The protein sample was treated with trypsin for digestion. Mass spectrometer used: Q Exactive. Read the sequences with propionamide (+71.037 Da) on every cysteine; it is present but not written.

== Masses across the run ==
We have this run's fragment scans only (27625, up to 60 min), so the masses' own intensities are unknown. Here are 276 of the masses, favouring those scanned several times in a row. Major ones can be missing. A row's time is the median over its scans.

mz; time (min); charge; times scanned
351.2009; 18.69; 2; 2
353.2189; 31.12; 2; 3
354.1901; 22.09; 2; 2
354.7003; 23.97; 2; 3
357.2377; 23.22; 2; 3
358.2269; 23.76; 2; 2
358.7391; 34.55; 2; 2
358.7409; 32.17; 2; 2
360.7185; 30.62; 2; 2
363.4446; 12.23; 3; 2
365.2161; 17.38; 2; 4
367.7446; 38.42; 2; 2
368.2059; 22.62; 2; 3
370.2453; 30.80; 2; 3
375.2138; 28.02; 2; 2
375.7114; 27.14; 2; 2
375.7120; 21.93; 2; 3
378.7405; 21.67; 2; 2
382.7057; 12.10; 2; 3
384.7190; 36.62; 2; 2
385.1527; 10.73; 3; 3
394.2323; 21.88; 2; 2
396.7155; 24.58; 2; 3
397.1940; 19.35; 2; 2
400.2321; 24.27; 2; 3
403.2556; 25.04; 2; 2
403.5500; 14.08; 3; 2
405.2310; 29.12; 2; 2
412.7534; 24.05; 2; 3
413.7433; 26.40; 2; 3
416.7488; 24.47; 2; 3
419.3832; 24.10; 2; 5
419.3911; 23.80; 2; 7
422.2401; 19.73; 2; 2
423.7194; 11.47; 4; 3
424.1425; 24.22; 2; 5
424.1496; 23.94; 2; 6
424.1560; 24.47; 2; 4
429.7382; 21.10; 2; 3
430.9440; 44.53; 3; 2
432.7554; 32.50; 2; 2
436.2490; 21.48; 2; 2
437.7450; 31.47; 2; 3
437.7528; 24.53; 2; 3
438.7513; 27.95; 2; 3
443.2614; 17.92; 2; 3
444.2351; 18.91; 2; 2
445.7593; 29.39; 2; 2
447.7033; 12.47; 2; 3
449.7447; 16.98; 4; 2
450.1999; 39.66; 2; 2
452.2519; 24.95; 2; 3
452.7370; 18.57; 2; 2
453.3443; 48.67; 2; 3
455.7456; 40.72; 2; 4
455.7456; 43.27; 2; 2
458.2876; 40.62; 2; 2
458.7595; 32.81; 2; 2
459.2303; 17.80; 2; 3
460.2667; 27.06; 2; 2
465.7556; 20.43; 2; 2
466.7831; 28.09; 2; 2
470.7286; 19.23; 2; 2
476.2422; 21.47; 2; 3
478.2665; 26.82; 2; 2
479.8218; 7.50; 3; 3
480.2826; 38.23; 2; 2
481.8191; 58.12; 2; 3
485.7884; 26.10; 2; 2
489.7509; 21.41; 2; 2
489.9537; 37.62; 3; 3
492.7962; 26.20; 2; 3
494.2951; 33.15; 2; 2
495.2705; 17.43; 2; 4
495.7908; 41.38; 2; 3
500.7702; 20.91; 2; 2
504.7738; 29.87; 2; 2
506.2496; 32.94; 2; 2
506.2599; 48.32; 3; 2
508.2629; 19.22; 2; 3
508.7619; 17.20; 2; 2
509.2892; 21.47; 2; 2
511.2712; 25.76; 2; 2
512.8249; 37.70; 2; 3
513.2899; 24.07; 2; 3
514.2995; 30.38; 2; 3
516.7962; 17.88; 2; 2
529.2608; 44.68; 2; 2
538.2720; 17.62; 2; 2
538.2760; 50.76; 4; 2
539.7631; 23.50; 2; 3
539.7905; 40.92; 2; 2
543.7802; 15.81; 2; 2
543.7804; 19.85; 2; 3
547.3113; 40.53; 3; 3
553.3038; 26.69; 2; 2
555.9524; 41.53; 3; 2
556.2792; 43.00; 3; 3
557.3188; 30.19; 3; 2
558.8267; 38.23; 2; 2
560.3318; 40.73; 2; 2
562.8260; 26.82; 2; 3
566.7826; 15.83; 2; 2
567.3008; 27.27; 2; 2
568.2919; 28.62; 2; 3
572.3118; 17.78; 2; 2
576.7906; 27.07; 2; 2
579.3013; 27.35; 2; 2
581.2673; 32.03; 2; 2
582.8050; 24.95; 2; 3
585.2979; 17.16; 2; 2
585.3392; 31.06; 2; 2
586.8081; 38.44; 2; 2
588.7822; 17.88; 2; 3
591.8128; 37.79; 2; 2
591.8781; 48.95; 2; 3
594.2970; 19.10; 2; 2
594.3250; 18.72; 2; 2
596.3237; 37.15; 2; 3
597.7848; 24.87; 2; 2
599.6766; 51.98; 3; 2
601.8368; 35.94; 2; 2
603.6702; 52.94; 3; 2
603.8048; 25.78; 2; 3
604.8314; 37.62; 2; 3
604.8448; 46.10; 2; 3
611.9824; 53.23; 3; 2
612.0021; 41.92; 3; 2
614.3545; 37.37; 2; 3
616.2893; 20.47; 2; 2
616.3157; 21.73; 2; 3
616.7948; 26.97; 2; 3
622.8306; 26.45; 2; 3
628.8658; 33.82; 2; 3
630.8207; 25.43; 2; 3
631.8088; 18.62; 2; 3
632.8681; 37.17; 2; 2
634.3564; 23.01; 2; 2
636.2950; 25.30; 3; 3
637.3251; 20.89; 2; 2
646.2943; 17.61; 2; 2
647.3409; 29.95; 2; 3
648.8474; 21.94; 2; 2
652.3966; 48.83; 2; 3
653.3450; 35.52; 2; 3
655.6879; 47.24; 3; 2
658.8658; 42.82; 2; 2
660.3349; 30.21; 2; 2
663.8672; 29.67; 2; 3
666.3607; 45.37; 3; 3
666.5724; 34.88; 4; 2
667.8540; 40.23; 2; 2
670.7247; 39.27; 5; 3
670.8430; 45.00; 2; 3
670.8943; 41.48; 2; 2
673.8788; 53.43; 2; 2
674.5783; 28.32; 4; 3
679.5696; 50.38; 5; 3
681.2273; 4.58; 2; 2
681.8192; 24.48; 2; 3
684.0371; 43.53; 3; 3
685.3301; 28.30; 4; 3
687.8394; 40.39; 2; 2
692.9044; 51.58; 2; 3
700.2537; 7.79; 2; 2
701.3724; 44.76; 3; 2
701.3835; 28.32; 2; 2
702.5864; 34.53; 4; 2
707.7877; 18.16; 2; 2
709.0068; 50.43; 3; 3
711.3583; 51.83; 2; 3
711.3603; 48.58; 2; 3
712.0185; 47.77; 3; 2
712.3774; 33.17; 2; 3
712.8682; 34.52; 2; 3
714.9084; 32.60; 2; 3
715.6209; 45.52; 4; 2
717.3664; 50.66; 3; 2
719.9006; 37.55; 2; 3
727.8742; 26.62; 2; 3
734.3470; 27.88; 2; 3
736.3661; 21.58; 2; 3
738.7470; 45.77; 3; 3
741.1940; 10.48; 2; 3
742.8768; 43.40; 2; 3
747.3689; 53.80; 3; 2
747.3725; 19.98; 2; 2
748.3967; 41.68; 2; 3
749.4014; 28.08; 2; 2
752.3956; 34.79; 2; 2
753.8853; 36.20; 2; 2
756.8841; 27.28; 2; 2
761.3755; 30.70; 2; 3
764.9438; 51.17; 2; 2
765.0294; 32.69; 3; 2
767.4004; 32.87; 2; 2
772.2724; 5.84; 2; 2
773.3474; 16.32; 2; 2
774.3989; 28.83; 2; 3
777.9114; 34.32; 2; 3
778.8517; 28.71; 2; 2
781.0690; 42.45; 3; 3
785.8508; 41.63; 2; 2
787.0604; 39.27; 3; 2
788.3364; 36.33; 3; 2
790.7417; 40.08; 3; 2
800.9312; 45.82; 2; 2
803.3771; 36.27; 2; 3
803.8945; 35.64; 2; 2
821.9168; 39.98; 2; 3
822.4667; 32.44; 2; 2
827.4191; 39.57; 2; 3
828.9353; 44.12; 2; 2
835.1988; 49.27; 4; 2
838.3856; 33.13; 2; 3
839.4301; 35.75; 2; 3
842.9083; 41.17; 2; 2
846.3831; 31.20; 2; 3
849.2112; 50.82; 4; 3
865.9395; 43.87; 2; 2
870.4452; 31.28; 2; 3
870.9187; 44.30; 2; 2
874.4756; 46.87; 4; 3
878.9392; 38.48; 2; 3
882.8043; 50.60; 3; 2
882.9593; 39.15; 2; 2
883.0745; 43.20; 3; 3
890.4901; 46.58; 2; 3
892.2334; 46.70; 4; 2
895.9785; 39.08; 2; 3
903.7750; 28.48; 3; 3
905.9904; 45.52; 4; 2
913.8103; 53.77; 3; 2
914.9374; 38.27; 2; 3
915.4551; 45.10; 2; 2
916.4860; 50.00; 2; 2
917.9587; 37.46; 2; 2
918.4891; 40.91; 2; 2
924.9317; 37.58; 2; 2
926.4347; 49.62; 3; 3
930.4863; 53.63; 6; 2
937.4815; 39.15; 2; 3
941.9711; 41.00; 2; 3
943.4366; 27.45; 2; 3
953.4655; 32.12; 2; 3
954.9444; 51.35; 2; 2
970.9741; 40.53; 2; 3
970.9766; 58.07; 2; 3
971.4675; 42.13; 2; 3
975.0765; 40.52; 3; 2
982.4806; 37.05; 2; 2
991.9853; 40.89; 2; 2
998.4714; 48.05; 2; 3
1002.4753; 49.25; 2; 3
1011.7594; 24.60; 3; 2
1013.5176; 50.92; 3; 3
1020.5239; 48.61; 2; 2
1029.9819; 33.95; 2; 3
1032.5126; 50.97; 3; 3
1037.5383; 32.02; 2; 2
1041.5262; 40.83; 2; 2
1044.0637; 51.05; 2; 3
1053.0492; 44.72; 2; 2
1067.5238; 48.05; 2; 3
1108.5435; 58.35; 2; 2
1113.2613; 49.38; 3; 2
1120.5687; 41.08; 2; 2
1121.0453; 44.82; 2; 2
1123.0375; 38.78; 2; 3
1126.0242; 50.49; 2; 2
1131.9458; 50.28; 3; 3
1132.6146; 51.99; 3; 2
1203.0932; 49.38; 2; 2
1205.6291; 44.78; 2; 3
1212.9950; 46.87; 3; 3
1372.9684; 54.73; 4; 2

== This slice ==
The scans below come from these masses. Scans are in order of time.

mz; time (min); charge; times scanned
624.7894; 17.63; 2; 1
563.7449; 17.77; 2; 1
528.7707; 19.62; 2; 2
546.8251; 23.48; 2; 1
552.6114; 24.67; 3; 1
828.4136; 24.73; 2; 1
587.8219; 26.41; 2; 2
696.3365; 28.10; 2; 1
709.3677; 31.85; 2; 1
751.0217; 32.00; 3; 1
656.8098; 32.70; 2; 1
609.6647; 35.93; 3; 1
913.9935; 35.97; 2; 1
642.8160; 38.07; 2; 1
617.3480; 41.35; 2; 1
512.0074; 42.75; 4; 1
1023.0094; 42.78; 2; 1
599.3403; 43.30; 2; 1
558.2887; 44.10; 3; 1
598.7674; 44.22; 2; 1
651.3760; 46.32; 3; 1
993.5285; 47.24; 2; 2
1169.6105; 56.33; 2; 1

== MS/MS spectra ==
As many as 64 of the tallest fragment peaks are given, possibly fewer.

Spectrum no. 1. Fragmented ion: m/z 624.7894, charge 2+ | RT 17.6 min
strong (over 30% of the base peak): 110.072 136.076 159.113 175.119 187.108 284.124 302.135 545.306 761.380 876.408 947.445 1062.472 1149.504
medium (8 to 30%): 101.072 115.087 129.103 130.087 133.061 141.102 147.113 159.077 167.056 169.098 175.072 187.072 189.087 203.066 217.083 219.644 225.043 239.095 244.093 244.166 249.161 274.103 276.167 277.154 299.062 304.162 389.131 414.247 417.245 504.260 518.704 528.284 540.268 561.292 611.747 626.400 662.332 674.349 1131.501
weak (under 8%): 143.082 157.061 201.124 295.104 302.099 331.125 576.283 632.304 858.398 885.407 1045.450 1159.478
Plausible peptides:
* VSDADSEQIER - 0.99
Ions assigned: 101.07 = imm Q, 159.08 = int. DA-CO, 159.11 = a(2)+, 169.10 = b(2)-H2O+, 175.07 = int. SD-CO, 175.12 = y(1)+, 187.07 = int. DA, 187.11 = b(2)+, 189.09 = int. SE-CO, 203.07 = int. SD, 217.08 = int. SE, 274.10 = int. SDA, 284.12 = b(3)-H2O+, 302.10 = int. DAD, 302.14 = b(3)+, 304.16 = y(2)+, 389.13 = int. SDAD, 417.25 = y(3)+, 528.28 = y(4)-NH3+, 545.31 = y(4)+, 674.35 = y(5)+, 761.38 = y(6)+, 858.40 = y(7)-H2O+, 876.41 = y(7)+, 947.45 = y(8)+, 1045.45 = y(9)-NH3+, 1062.47 = y(9)+, 1131.50 = y(10)-H2O+, 1149.50 = y(10)+

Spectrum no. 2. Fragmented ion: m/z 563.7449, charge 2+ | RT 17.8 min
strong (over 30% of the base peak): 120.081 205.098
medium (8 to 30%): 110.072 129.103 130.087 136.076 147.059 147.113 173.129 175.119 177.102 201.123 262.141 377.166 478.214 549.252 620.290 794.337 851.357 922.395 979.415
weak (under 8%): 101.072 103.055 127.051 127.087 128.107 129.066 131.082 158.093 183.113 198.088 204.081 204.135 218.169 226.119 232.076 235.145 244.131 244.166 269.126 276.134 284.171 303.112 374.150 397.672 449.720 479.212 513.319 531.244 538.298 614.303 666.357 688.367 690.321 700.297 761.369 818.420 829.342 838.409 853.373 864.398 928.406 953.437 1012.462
Plausible peptides: unassigned

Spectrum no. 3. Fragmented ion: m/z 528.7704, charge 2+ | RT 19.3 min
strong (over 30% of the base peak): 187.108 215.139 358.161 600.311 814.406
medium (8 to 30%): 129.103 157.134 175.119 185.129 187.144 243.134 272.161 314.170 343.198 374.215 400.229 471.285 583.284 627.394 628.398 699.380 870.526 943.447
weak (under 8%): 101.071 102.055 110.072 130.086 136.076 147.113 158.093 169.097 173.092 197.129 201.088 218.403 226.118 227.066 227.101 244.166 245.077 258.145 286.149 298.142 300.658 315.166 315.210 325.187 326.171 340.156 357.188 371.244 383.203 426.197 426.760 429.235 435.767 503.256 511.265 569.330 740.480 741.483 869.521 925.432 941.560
Plausible peptides:
* IEDVPEAQR - 0.99
Ions assigned: 101.07 = imm Q, 102.06 = imm E, 158.09 = y(1)-NH3+, 173.09 = int. EA-CO, 175.12 = y(1)+, 197.13 = int. VP, 201.09 = int. EA, 215.14 = a(2)+, 227.07 = int. ED-H2O, 227.10 = int. PE, 243.13 = b(2)+, 245.08 = int. ED, 286.15 = y(2)-NH3+, 298.14 = int. PEA, 300.66 = y(5)++, 326.17 = int. VPE, 357.19 = y(3)-NH3+, 358.16 = b(3)+, 374.22 = y(3)+, 426.20 = int. PEAQ, 503.26 = y(4)+, 583.28 = y(5)-NH3+, 600.31 = y(5)+, 699.38 = y(6)+, 814.41 = y(7)+, 925.43 = y(8)-H2O+, 943.45 = y(8)+
Probable co-eluting peptide: LAEIVKPQR (2+, m/z 527.33): 185.13 = b(2)+, 314.17 = b(3)+, 400.23 = y(3)+, 627.39 = y(5)+, 740.48 = y(6)+, 869.52 = y(7)+

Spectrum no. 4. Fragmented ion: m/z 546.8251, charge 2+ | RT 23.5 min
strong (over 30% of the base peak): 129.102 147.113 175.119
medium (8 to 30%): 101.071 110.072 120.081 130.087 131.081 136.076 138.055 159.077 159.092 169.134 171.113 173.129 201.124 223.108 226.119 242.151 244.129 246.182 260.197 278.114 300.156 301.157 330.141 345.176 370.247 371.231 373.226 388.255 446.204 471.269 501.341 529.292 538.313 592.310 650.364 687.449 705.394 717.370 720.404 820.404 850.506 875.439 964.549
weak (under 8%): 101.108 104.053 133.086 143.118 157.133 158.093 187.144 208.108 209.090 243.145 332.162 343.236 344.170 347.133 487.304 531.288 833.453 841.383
Plausible peptides:
* KNYSVIQLK - 0.99
Ions assigned: 101.07 = imm Q, 101.11 = a(1)+, 129.10 = y(1)-H2O+, 130.09 = y(1)-NH3+, 136.08 = imm Y, 147.11 = y(1)+, 226.12 = b(2)-NH3+, 243.15 = b(2)+, 260.20 = y(2)+, 370.25 = y(3)-H2O+, 371.23 = y(3)-NH3+, 388.26 = y(3)+, 501.34 = y(4)+, 538.31 = precursor-NH3++, 592.31 = b(5)+, 705.39 = b(6)+, 833.45 = b(7)+, 850.51 = y(7)+, 964.55 = y(8)+

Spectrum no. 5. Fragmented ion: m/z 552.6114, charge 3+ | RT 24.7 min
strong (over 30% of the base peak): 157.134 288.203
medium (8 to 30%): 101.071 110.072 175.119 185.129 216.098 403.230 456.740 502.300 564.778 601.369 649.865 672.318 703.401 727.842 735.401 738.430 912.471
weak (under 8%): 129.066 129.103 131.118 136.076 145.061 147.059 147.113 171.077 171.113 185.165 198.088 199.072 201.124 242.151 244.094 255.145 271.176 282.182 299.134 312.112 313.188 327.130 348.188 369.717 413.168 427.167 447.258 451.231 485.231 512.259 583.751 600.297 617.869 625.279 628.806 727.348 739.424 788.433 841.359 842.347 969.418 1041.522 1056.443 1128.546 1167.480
Plausible peptides:
* ALQSGASECHVVDLR - 0.99
Ions assigned: 101.07 = imm Q, 110.07 = imm H, 129.07 = int. GA, 145.06 = int. SG, 157.13 = a(2)+, 175.12 = y(1)+, 185.13 = b(2)+, 198.09 = int. QS-H2O, 216.10 = int. QS, 242.15 = int. LQ, 271.18 = y(2)-NH3+, 288.20 = y(2)+, 312.11 = int. CH, 313.19 = b(3)+, 369.72 = y(6)++, 403.23 = y(3)+, 451.23 = int. HVVD, 456.74 = y(7)++, 502.30 = y(4)+, 512.26 = y(8)-H2O++, 564.78 = y(9)++, 600.30 = y(10)++, 601.37 = y(5)+, 628.81 = y(11)++, 672.32 = y(12)++, 727.35 = y(13)-H2O++, 727.84 = y(13)-NH3++, 738.43 = y(6)+, 912.47 = y(7)+, 1041.52 = y(8)+, 1128.55 = y(9)+

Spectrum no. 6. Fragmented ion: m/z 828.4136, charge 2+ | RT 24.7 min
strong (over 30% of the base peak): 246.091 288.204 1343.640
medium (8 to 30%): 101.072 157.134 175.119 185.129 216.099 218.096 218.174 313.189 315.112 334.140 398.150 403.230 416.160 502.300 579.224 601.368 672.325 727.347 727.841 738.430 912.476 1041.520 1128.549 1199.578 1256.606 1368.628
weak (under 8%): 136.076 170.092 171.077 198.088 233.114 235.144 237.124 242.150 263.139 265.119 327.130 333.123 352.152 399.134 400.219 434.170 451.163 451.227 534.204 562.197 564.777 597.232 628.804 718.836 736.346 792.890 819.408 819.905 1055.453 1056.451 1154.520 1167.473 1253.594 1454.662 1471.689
The same neutral mass as scan 5, at another charge and at about the same time. Shared peaks include scan 5's y(5)+, y(6)+, y(7)+, y(8)+, y(9)+, y(9)++, y(11)++ and y(12)++.
Plausible peptides:
* ALQSGASECHVVDLR - 0.99
Ions assigned: 101.07 = imm Q, 157.13 = a(2)+, 175.12 = y(1)+, 185.13 = b(2)+, 198.09 = int. QS-H2O, 216.10 = int. QS, 242.15 = int. LQ, 288.20 = y(2)+, 313.19 = b(3)+, 400.22 = b(4)+, 403.23 = y(3)+, 502.30 = y(4)+, 564.78 = y(9)++, 601.37 = y(5)+, 628.80 = y(11)++, 672.33 = y(12)++, 727.35 = y(13)-H2O++, 727.84 = y(13)-NH3++, 736.35 = y(13)++, 738.43 = y(6)+, 792.89 = y(14)++, 819.41 = precursor-H2O++, 819.91 = precursor-NH3++, 912.48 = y(7)+, 1041.52 = y(8)+, 1055.45 = b(10)+, 1056.45 = b(10)+ isotope, 1128.55 = y(9)+, 1154.52 = b(11)+, 1199.58 = y(10)+, 1253.59 = b(12)+, 1256.61 = y(11)+, 1343.64 = y(12)+, 1368.63 = b(13)+, 1454.66 = y(13)-NH3+, 1471.69 = y(13)+

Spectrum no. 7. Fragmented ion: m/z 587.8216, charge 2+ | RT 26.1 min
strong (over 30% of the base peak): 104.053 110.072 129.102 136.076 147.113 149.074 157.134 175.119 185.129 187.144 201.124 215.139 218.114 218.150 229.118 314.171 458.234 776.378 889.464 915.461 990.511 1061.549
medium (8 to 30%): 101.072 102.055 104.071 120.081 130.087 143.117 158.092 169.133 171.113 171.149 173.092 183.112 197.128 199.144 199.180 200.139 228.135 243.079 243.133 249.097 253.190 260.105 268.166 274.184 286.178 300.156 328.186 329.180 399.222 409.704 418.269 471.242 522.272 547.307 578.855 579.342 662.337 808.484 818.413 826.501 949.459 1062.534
Plausible peptides:
* LATLNDESLAK - 0.99
Ions assigned: 102.06 = imm E, 129.10 = y(1)-H2O+, 130.09 = y(1)-NH3+, 147.11 = y(1)+, 157.13 = a(2)+, 185.13 = b(2)+, 200.14 = y(2)-H2O+, 201.12 = y(2)-NH3+, 218.15 = y(2)+, 268.17 = b(3)-H2O+, 286.18 = b(3)+, 329.18 = int. TLN, 418.27 = y(4)+, 522.27 = y(10)-H2O++, 547.31 = y(5)+, 662.34 = y(6)+, 776.38 = y(7)+, 889.46 = y(8)+, 990.51 = y(9)+, 1061.55 = y(10)+

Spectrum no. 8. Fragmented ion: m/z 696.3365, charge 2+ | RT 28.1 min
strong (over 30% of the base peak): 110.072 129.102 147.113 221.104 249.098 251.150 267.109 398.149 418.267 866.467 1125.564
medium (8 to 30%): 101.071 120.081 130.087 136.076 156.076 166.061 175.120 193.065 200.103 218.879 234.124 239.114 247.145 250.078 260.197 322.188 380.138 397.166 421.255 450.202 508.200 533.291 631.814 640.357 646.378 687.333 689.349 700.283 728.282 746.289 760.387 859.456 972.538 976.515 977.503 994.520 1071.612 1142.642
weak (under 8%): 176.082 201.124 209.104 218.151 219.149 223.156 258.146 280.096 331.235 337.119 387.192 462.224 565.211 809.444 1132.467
Plausible peptides:
* EHMQGYIDSALK - 0.99
Ions assigned: 101.07 = imm Q, 110.07 = imm H, 129.10 = y(1)-H2O+, 130.09 = y(1)-NH3+, 136.08 = imm Y, 147.11 = y(1)+, 239.11 = a(2)+, 249.10 = b(2)-H2O+, 260.20 = y(2)+, 267.11 = b(2)+, 331.24 = y(3)+, 380.14 = b(3)-H2O+, 397.17 = int. HMQ, 398.15 = b(3)+, 418.27 = y(4)+, 508.20 = b(4)-H2O+, 533.29 = y(5)+, 631.81 = y(11)++, 646.38 = y(6)+, 687.33 = precursor-H2O++, 728.28 = b(6)-H2O+, 746.29 = b(6)+, 809.44 = y(7)+, 866.47 = y(8)+, 976.52 = y(9)-H2O+, 977.50 = y(9)-NH3+, 994.52 = y(9)+, 1125.56 = y(10)+, 1132.47 = b(10)+
Probable co-eluting peptide: IHAVLVAGGIEADK (2+, m/z 696.90): 251.15 = b(2)+, 322.19 = b(3)+, 421.26 = b(4)+, 462.22 = y(4)+, 689.35 = y(7)+, 760.39 = y(8)+, 859.46 = y(9)+, 972.54 = y(10)+, 1071.61 = y(11)+, 1142.64 = y(12)+

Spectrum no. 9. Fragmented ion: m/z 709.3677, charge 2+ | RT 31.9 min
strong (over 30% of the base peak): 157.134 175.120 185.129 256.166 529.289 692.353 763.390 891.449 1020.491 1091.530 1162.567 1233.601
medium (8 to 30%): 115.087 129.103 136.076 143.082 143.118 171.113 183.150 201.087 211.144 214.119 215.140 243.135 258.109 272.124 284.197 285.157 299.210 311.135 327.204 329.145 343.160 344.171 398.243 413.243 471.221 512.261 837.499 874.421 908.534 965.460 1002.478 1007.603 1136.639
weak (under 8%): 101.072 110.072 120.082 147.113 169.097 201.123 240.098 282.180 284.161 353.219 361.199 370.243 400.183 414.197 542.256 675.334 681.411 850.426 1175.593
Plausible peptides:
* AIAAAEQAYPAWR - 0.99
Ions assigned: 101.07 = imm Q, 115.09 = int. AA-CO, 136.08 = imm Y, 143.08 = int. AA, 157.13 = a(2)+, 169.10 = int. PA, 175.12 = y(1)+, 185.13 = b(2)+, 201.09 = int. AE, 214.12 = int. AAA, 240.10 = int. EQ-H2O, 256.17 = b(3)+, 258.11 = int. EQ, 272.12 = int. AAE, 299.21 = a(4)+, 311.14 = int. AEQ-H2O, 327.20 = b(4)+, 329.15 = int. AEQ, 343.16 = int. AAAE, 344.17 = y(2)-NH3+, 361.20 = y(2)+, 370.24 = a(5)+, 398.24 = b(5)+, 400.18 = int. AAEQ, 512.26 = y(4)-NH3+, 529.29 = y(4)+, 692.35 = y(5)+, 763.39 = y(6)+, 874.42 = y(7)-NH3+, 891.45 = y(7)+, 1002.48 = y(8)-H2O+, 1020.49 = y(8)+, 1091.53 = y(9)+, 1162.57 = y(10)+, 1233.60 = y(11)+

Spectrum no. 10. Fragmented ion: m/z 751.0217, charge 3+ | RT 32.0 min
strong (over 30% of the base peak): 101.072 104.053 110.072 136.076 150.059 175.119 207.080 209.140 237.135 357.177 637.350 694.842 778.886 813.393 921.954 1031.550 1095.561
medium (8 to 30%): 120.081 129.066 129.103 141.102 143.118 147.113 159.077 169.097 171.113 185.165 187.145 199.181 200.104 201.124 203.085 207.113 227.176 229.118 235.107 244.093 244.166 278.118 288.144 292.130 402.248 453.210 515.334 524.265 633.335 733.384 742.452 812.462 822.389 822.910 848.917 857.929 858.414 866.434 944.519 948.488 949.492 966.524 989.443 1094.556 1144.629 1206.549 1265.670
Plausible peptides:
* HVCLIPSSAHGTNPASAQMAGM - 0.99
Ions assigned: 101.07 = imm Q, 104.05 = imm M, 110.07 = imm H, 150.06 = y(1)+, 207.08 = y(2)+, 209.14 = a(2)+, 237.14 = b(2)+, 278.12 = y(3)+, 524.27 = b(4)+, 637.35 = b(5)+, 694.84 = b(13)++, 778.89 = b(15)++, 813.39 = b(16)-H2O++, 848.92 = b(17)-H2O++, 857.93 = b(17)++, 921.95 = b(18)++

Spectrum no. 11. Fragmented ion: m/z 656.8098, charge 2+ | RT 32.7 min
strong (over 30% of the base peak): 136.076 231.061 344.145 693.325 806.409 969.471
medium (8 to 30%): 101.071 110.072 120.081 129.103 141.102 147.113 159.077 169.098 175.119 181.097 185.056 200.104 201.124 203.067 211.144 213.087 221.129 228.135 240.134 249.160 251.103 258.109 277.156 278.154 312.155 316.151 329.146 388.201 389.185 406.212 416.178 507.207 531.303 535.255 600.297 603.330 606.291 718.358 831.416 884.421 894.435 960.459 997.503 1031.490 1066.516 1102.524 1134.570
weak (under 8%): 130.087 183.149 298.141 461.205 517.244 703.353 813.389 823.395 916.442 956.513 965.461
Plausible peptides:
* DDLYLSAEQMK - 0.99
Ions assigned: 101.07 = imm Q, 129.10 = y(1)-H2O+, 130.09 = y(1)-NH3+, 136.08 = imm Y, 147.11 = y(1)+, 159.08 = int. SA, 201.12 = int. LS, 203.07 = a(2)+, 231.06 = b(2)+, 249.16 = int. LY-CO, 258.11 = int. EQ, 277.16 = int. LY, 278.15 = y(2)+, 316.15 = a(3)+, 329.15 = int. AEQ, 344.15 = b(3)+, 388.20 = y(3)-H2O+, 389.19 = y(3)-NH3+, 406.21 = y(3)+, 416.18 = int. SAEQ, 507.21 = b(4)+, 517.24 = y(4)-H2O+, 535.26 = y(4)+, 606.29 = y(5)+, 693.33 = y(6)+, 806.41 = y(7)+, 969.47 = y(8)+

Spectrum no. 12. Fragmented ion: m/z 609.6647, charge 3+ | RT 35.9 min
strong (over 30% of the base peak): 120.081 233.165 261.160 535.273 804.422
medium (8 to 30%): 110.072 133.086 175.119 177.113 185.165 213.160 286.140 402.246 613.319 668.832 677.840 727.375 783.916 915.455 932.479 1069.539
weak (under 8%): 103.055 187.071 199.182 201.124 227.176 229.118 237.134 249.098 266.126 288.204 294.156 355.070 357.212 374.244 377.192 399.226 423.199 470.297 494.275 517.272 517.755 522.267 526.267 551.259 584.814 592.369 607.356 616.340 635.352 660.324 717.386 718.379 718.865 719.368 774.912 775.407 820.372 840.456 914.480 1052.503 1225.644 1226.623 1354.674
Plausible peptides:
* FLLVEGVHQSTVDNLR - 0.99
Ions assigned: 110.07 = imm H, 120.08 = imm F, 175.12 = y(1)+, 185.17 = int. LV-CO, 187.07 = int. EG, 199.18 = int. LL-CO, 201.12 = int. TV, 213.16 = int. LV, 227.18 = int. LL, 229.12 = int. VE, 233.17 = a(2)+, 237.13 = int. VH, 261.16 = b(2)+, 266.13 = int. HQ, 286.14 = int. VEG, 288.20 = y(2)+, 294.16 = int. GVH, 374.24 = b(3)+, 399.23 = int. LVEG, 402.25 = y(3)+, 423.20 = int. EGVH, 517.27 = y(4)+, 526.27 = y(9)-H2O++, 535.27 = y(9)++, 613.32 = y(11)++, 616.34 = y(5)+, 668.83 = y(12)-H2O++, 677.84 = y(12)++, 717.39 = y(6)+, 718.87 = y(13)-NH3++, 719.37 = y(13)-NH3++ isotope, 727.38 = y(13)++, 774.91 = y(14)-H2O++, 775.41 = y(14)-NH3++, 783.92 = y(14)++, 804.42 = y(7)+, 840.46 = y(15)++, 915.46 = y(8)-NH3+, 932.48 = y(8)+, 1052.50 = y(9)-NH3+, 1069.54 = y(9)+, 1354.67 = y(12)+

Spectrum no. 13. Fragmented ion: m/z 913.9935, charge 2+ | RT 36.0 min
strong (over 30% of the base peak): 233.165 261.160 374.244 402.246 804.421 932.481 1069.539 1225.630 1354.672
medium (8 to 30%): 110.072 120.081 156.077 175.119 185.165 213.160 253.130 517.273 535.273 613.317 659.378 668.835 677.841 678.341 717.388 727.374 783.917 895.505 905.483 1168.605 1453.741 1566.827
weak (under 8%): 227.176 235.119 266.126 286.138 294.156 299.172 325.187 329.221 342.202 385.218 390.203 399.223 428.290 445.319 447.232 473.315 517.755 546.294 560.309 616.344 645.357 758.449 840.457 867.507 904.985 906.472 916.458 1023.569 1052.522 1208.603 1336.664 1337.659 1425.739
Same neutral mass as scan 12, in a different charge state and at about the same time. Shared peaks include that scan's y(9)+, y(9)++, y(11)++, y(12)+, y(12)++, y(13)++, y(14)++ and y(15)++.
Plausible peptides:
* FLLVEGVHQSTVDNLR - 0.99
Ions assigned: 110.07 = imm H, 120.08 = imm F, 175.12 = y(1)+, 185.17 = int. LV-CO, 213.16 = int. LV, 227.18 = int. LL, 233.17 = a(2)+, 261.16 = b(2)+, 266.13 = int. HQ, 286.14 = int. VEG, 294.16 = int. GVH, 342.20 = int. LVE, 374.24 = b(3)+, 385.22 = y(3)-NH3+, 399.22 = int. LVEG, 402.25 = y(3)+, 445.32 = a(4)+, 473.32 = b(4)+, 517.27 = y(4)+, 535.27 = y(9)++, 613.32 = y(11)++, 616.34 = y(5)+, 659.38 = b(6)+, 668.84 = y(12)-H2O++, 677.84 = y(12)++, 678.34 = y(12)++ isotope, 717.39 = y(6)+, 727.37 = y(13)++, 758.45 = b(7)+, 783.92 = y(14)++, 804.42 = y(7)+, 840.46 = y(15)++, 867.51 = a(8)+, 895.51 = b(8)+, 904.99 = precursor-H2O++, 905.48 = precursor-NH3++, 932.48 = y(8)+, 1023.57 = b(9)+, 1052.52 = y(9)-NH3+, 1069.54 = y(9)+, 1168.61 = y(10)+, 1208.60 = y(11)-NH3+, 1225.63 = y(11)+, 1336.66 = y(12)-H2O+, 1337.66 = y(12)-H2O+ isotope, 1354.67 = y(12)+, 1425.74 = b(13)+, 1453.74 = y(13)+, 1566.83 = y(14)+

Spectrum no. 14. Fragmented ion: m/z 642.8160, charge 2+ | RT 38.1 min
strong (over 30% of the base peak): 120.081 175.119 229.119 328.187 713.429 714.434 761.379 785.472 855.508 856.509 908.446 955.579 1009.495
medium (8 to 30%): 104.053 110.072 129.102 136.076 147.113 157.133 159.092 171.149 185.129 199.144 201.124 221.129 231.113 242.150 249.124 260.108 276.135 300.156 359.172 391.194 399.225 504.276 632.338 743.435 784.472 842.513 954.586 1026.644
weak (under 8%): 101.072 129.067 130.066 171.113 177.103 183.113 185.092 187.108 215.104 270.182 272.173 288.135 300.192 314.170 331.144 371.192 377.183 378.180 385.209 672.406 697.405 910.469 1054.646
Plausible peptides:
* AGFTFEQLSER - 0.99
Ions assigned: 101.07 = a(2)+, 120.08 = imm F, 129.07 = b(2)+, 175.12 = y(1)+, 276.14 = b(3)+, 359.17 = b(4)-H2O+, 371.19 = int. EQL, 377.18 = b(4)+, 391.19 = y(3)+, 504.28 = y(4)+, 632.34 = y(5)+, 761.38 = y(6)+, 908.45 = y(7)+, 1009.50 = y(8)+
Probable co-eluting peptide: LDVVAAPSILQR (2+, m/z 641.38): 229.12 = b(2)+, 328.19 = b(3)+, 713.43 = y(6)+, 784.47 = y(7)+, 855.51 = y(8)+

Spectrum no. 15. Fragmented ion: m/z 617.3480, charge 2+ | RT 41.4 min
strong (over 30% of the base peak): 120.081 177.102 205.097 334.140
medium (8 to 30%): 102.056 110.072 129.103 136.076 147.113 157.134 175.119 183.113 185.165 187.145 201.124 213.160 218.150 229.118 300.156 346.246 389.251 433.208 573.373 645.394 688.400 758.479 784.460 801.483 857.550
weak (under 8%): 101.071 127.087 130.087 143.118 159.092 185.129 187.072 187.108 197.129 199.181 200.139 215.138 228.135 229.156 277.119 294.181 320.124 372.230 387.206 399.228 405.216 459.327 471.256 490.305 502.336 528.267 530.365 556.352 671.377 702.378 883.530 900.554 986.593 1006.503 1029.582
Plausible peptides: unknown

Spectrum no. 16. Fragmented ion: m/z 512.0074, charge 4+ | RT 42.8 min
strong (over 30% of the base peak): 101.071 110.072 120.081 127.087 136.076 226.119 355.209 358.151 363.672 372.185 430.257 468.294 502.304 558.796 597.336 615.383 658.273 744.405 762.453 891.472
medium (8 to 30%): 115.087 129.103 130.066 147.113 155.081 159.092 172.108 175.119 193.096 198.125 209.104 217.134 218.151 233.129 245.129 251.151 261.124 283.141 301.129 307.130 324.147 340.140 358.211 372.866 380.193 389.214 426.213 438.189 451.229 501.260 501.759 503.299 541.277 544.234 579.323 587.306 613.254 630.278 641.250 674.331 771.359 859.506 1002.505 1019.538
Plausible peptides:
* GYHWNITGPQFFELHAK - 0.99
Ions assigned: 101.07 = imm Q, 110.07 = imm H, 120.08 = imm F, 127.09 = int. GP-CO, 129.10 = y(1)-H2O+, 136.08 = imm Y, 147.11 = y(1)+, 155.08 = int. GP, 159.09 = imm W, 193.10 = a(2)+, 198.13 = int. PQ-CO, 209.10 = int. HA, 218.15 = y(2)+, 226.12 = int. PQ, 251.15 = int. LH, 283.14 = int. GPQ, 301.13 = int. YH, 324.15 = int. HW, 340.14 = b(3)-H2O+, 355.21 = y(3)+, 358.15 = b(3)+, 372.87 = y(9)+++, 380.19 = int. ELH, 438.19 = int. HWN, 451.23 = int. ELHA, 468.29 = y(4)+, 501.26 = y(13)+++, 501.76 = y(8)-NH3++, 544.23 = b(4)+, 558.80 = y(9)++, 579.32 = y(5)-H2O+, 587.31 = y(10)++, 597.34 = y(5)+, 630.28 = a(5)+, 641.25 = b(5)-NH3+, 658.27 = b(5)+, 744.41 = y(6)+, 771.36 = b(6)+, 891.47 = y(7)+, 1002.51 = y(8)-NH3+, 1019.54 = y(8)+
Probable co-eluting peptide: YPFLLVDR (2+, m/z 511.79): 175.12 = y(1)+, 261.12 = b(2)+, 389.21 = y(3)+, 615.38 = y(5)+, 762.45 = y(6)+, 859.51 = y(7)+

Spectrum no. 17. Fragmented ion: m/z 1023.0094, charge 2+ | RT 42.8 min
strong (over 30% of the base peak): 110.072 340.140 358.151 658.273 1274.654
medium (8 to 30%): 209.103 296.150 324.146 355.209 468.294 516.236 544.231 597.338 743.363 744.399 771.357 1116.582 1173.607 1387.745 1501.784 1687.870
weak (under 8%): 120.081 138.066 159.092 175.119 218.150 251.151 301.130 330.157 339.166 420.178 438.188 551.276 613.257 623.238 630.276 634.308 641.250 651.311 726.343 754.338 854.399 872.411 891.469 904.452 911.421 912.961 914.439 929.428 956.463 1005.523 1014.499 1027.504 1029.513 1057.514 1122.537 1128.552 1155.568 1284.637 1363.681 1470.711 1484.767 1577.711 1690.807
The same neutral mass as scan 16, in a different charge state and at about the same time. Shared peaks include that scan's b(5)+, b(6)+, y(2)+, y(3)+, y(4)+, y(5)+, y(6)+ and y(7)+.
Plausible peptides:
* GYHWNITGPQFFELHAK - 0.99
Ions assigned: 110.07 = imm H, 120.08 = imm F, 159.09 = imm W, 209.10 = int. HA, 218.15 = y(2)+, 251.15 = int. LH, 296.15 = int. HW-CO, 301.13 = int. YH, 324.15 = int. HW, 330.16 = a(3)+, 340.14 = b(3)-H2O+, 355.21 = y(3)+, 358.15 = b(3)+, 438.19 = int. HWN, 468.29 = y(4)+, 516.24 = a(4)+, 544.23 = b(4)+, 551.28 = int. HWNI, 597.34 = y(5)+, 630.28 = a(5)+, 641.25 = b(5)-NH3+, 651.31 = b(11)++, 658.27 = b(5)+, 743.36 = a(6)+, 744.40 = y(6)+, 754.34 = b(6)-NH3+, 771.36 = b(6)+, 854.40 = b(7)-H2O+, 872.41 = b(7)+, 891.47 = y(7)+, 904.45 = y(15)-NH3++, 911.42 = b(8)-H2O+, 912.96 = y(15)++, 914.44 = b(15)++, 929.43 = b(8)+, 1014.50 = precursor-NH3++, 1116.58 = y(9)+, 1173.61 = y(10)+, 1274.65 = y(11)+, 1387.75 = y(12)+, 1484.77 = y(13)-NH3+, 1501.78 = y(13)+, 1577.71 = b(13)+, 1687.87 = y(14)+, 1690.81 = b(14)+

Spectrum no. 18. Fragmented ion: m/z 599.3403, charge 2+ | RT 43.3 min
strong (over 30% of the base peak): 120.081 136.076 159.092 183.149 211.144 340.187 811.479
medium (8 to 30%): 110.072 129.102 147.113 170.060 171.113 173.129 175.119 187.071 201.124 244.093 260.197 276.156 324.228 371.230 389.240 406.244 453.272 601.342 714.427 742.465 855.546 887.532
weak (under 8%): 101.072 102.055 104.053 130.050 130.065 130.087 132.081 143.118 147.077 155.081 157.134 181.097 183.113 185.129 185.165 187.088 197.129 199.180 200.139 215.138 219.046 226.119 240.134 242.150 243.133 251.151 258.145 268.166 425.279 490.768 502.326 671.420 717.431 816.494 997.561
Plausible peptides:
* SLWPLGQQLR - 0.99
Ions assigned: 101.07 = imm Q, 159.09 = imm W, 173.13 = a(2)+, 175.12 = y(1)+, 183.11 = b(2)-H2O+, 201.12 = b(2)+, 268.17 = int. PLG, 406.24 = y(7)++, 490.77 = y(8)-NH3++, 601.34 = y(5)+, 714.43 = y(6)+, 811.48 = y(7)+, 997.56 = y(8)+

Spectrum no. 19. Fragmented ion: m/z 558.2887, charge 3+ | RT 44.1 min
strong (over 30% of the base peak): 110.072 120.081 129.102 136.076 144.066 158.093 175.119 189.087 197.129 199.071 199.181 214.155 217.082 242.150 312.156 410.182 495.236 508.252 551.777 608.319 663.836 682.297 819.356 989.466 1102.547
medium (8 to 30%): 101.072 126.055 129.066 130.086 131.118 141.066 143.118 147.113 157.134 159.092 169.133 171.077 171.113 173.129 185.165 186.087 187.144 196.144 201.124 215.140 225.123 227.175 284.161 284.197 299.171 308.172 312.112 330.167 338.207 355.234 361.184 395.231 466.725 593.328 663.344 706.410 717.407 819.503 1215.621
Plausible peptides:
* DTLQILGIHCFGER - 0.99
Ions assigned: 101.07 = imm Q, 110.07 = imm H, 120.08 = imm F, 143.12 = int. LG-CO, 158.09 = y(1)-NH3+, 171.11 = int. LG, 175.12 = y(1)+, 187.14 = int. TL-CO, 189.09 = a(2)+, 197.13 = int. TL-H2O, 199.07 = b(2)-H2O+, 199.18 = int. IL-CO, 214.16 = int. LQ-CO, 215.14 = int. TL, 217.08 = b(2)+, 227.18 = int. IL, 242.15 = int. LQ, 284.20 = int. ILG, 308.17 = int. GIH, 312.11 = int. HC, 312.16 = b(3)-H2O+, 330.17 = b(3)+, 355.23 = int. LQI, 361.18 = y(3)+, 410.18 = y(6)++, 466.73 = y(7)++, 495.24 = y(8)++, 508.25 = y(4)+, 551.78 = y(9)++, 608.32 = y(10)++, 663.34 = y(11)-H2O++, 663.84 = y(11)-NH3++, 682.30 = y(5)+, 819.36 = y(6)+, 989.47 = y(8)+, 1102.55 = y(9)+, 1215.62 = y(10)+

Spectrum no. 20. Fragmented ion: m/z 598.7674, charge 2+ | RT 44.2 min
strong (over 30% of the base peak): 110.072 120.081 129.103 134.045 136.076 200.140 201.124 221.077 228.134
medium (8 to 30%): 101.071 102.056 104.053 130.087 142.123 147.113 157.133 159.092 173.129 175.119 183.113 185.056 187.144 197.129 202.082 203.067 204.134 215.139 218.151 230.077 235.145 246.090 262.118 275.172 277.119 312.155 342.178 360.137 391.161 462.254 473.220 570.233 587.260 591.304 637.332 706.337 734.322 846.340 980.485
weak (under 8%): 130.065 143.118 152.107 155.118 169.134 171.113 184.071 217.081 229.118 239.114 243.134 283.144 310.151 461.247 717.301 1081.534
Plausible peptides:
* NLNMNFELSD - 0.99
Ions assigned: 102.06 = imm E, 104.05 = imm M, 120.08 = imm F, 134.05 = y(1)+, 200.14 = a(2)+, 203.07 = y(2)-H2O+, 221.08 = y(2)+, 228.13 = b(2)+, 342.18 = b(3)+, 360.14 = int. NMN, 391.16 = int. NFE, 473.22 = b(4)+, 570.23 = b(5)-NH3+, 587.26 = b(5)+, 717.30 = b(6)-NH3+, 846.34 = b(7)-NH3+

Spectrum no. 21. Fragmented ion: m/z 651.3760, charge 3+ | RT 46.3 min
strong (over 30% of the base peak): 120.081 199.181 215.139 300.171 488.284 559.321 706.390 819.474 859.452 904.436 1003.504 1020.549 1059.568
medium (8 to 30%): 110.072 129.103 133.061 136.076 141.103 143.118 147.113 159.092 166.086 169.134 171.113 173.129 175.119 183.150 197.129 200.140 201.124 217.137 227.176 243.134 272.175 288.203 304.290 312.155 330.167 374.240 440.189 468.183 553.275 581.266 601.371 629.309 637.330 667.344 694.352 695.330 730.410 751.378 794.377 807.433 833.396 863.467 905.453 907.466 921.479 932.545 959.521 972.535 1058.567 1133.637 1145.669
Plausible peptides:
* LITDNHIGGVILFANNLK - 0.90
Ions assigned: 110.07 = imm H, 120.08 = imm F, 129.10 = y(1)-H2O+, 143.12 = int. IG-CO, 147.11 = y(1)+, 171.11 = int. IG, 197.13 = int. IT-H2O, 199.18 = a(2)+, 215.14 = int. IT, 227.18 = b(2)+, 312.16 = int. ITD-H2O, 330.17 = int. ITD, 374.24 = y(3)+, 468.18 = int. TDNH, 488.28 = y(4)+, 559.32 = y(5)+, 694.35 = b(6)+, 706.39 = y(6)+, 807.43 = b(7)+, 819.47 = y(7)+, 863.47 = y(16)++, 921.48 = b(9)+, 1020.55 = b(10)+, 1133.64 = b(11)+, 1145.67 = y(11)+

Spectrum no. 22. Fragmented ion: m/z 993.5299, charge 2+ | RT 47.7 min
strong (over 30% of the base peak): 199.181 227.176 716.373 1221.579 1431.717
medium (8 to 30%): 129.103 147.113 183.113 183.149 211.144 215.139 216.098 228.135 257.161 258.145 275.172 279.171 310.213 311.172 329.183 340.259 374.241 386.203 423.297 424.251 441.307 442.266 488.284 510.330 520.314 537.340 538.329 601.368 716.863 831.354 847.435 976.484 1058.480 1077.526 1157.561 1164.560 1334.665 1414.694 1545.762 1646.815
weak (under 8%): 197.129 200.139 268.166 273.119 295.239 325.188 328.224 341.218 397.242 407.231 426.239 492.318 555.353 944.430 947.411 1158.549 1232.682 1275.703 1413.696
Plausible peptides:
* LLLTNPLGSTEMDLNVQK - 0.99
Ions assigned: 129.10 = y(1)-H2O+, 147.11 = y(1)+, 183.15 = int. PL-CO, 197.13 = int. LT-H2O, 199.18 = a(2)+, 200.14 = int. LN-CO, 211.14 = int. PL, 215.14 = int. LT, 216.10 = int. TN, 227.18 = b(2)+, 228.14 = int. LN, 257.16 = y(2)-H2O+, 258.15 = y(2)-NH3+, 268.17 = int. PLG, 275.17 = y(2)+, 310.21 = int. LLT-H2O, 311.17 = int. LTN-H2O, 325.19 = int. NPL, 328.22 = int. LLT, 329.18 = int. LTN, 340.26 = b(3)+, 374.24 = y(3)+, 423.30 = b(4)-H2O+, 426.24 = int. LTNP, 441.31 = b(4)+, 442.27 = int. LLTN, 488.28 = y(4)+, 537.34 = b(5)-H2O+, 538.33 = b(5)-NH3+, 555.35 = b(5)+, 601.37 = y(5)+, 847.44 = y(7)+, 976.48 = y(8)+, 1077.53 = y(9)+, 1164.56 = y(10)+, 1221.58 = y(11)+, 1334.67 = y(12)+, 1413.70 = y(13)-H2O+, 1414.69 = y(13)-NH3+, 1431.72 = y(13)+, 1545.76 = y(14)+, 1646.82 = y(15)+

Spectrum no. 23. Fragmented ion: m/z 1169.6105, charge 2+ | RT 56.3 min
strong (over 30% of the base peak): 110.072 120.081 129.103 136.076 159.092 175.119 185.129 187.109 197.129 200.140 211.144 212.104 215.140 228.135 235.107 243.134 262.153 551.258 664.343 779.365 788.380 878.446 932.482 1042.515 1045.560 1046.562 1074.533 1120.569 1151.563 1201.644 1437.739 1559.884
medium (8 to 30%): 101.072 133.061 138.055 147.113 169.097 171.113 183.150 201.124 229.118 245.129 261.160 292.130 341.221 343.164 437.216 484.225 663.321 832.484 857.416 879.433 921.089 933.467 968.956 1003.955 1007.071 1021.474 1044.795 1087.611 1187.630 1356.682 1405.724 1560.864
Plausible peptides: no reliable match

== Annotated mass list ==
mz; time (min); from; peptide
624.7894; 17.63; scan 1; VSDADSEQIER
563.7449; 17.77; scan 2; not assigned
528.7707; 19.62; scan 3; IEDVPEAQR
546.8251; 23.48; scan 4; KNYSVIQLK
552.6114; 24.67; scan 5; ALQSGASECHVVDLR
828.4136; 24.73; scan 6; ALQSGASECHVVDLR
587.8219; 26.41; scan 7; LATLNDESLAK
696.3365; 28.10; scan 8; EHMQGYIDSALK
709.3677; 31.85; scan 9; AIAAAEQAYPAWR
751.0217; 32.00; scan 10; HVCLIPSSAHGTNPASAQMAGM
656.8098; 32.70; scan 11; DDLYLSAEQMK
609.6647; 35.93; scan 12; FLLVEGVHQSTVDNLR
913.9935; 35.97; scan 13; FLLVEGVHQSTVDNLR
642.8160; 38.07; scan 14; AGFTFEQLSER
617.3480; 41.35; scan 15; not assigned
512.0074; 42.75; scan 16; GYHWNITGPQFFELHAK
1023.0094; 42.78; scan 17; GYHWNITGPQFFELHAK
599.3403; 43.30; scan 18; SLWPLGQQLR
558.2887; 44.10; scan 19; DTLQILGIHCFGER
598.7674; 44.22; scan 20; NLNMNFELSD
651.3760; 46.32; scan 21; LITDNHIGGVILFANNLK
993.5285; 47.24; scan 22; LLLTNPLGSTEMDLNVQK
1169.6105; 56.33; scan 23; not assigned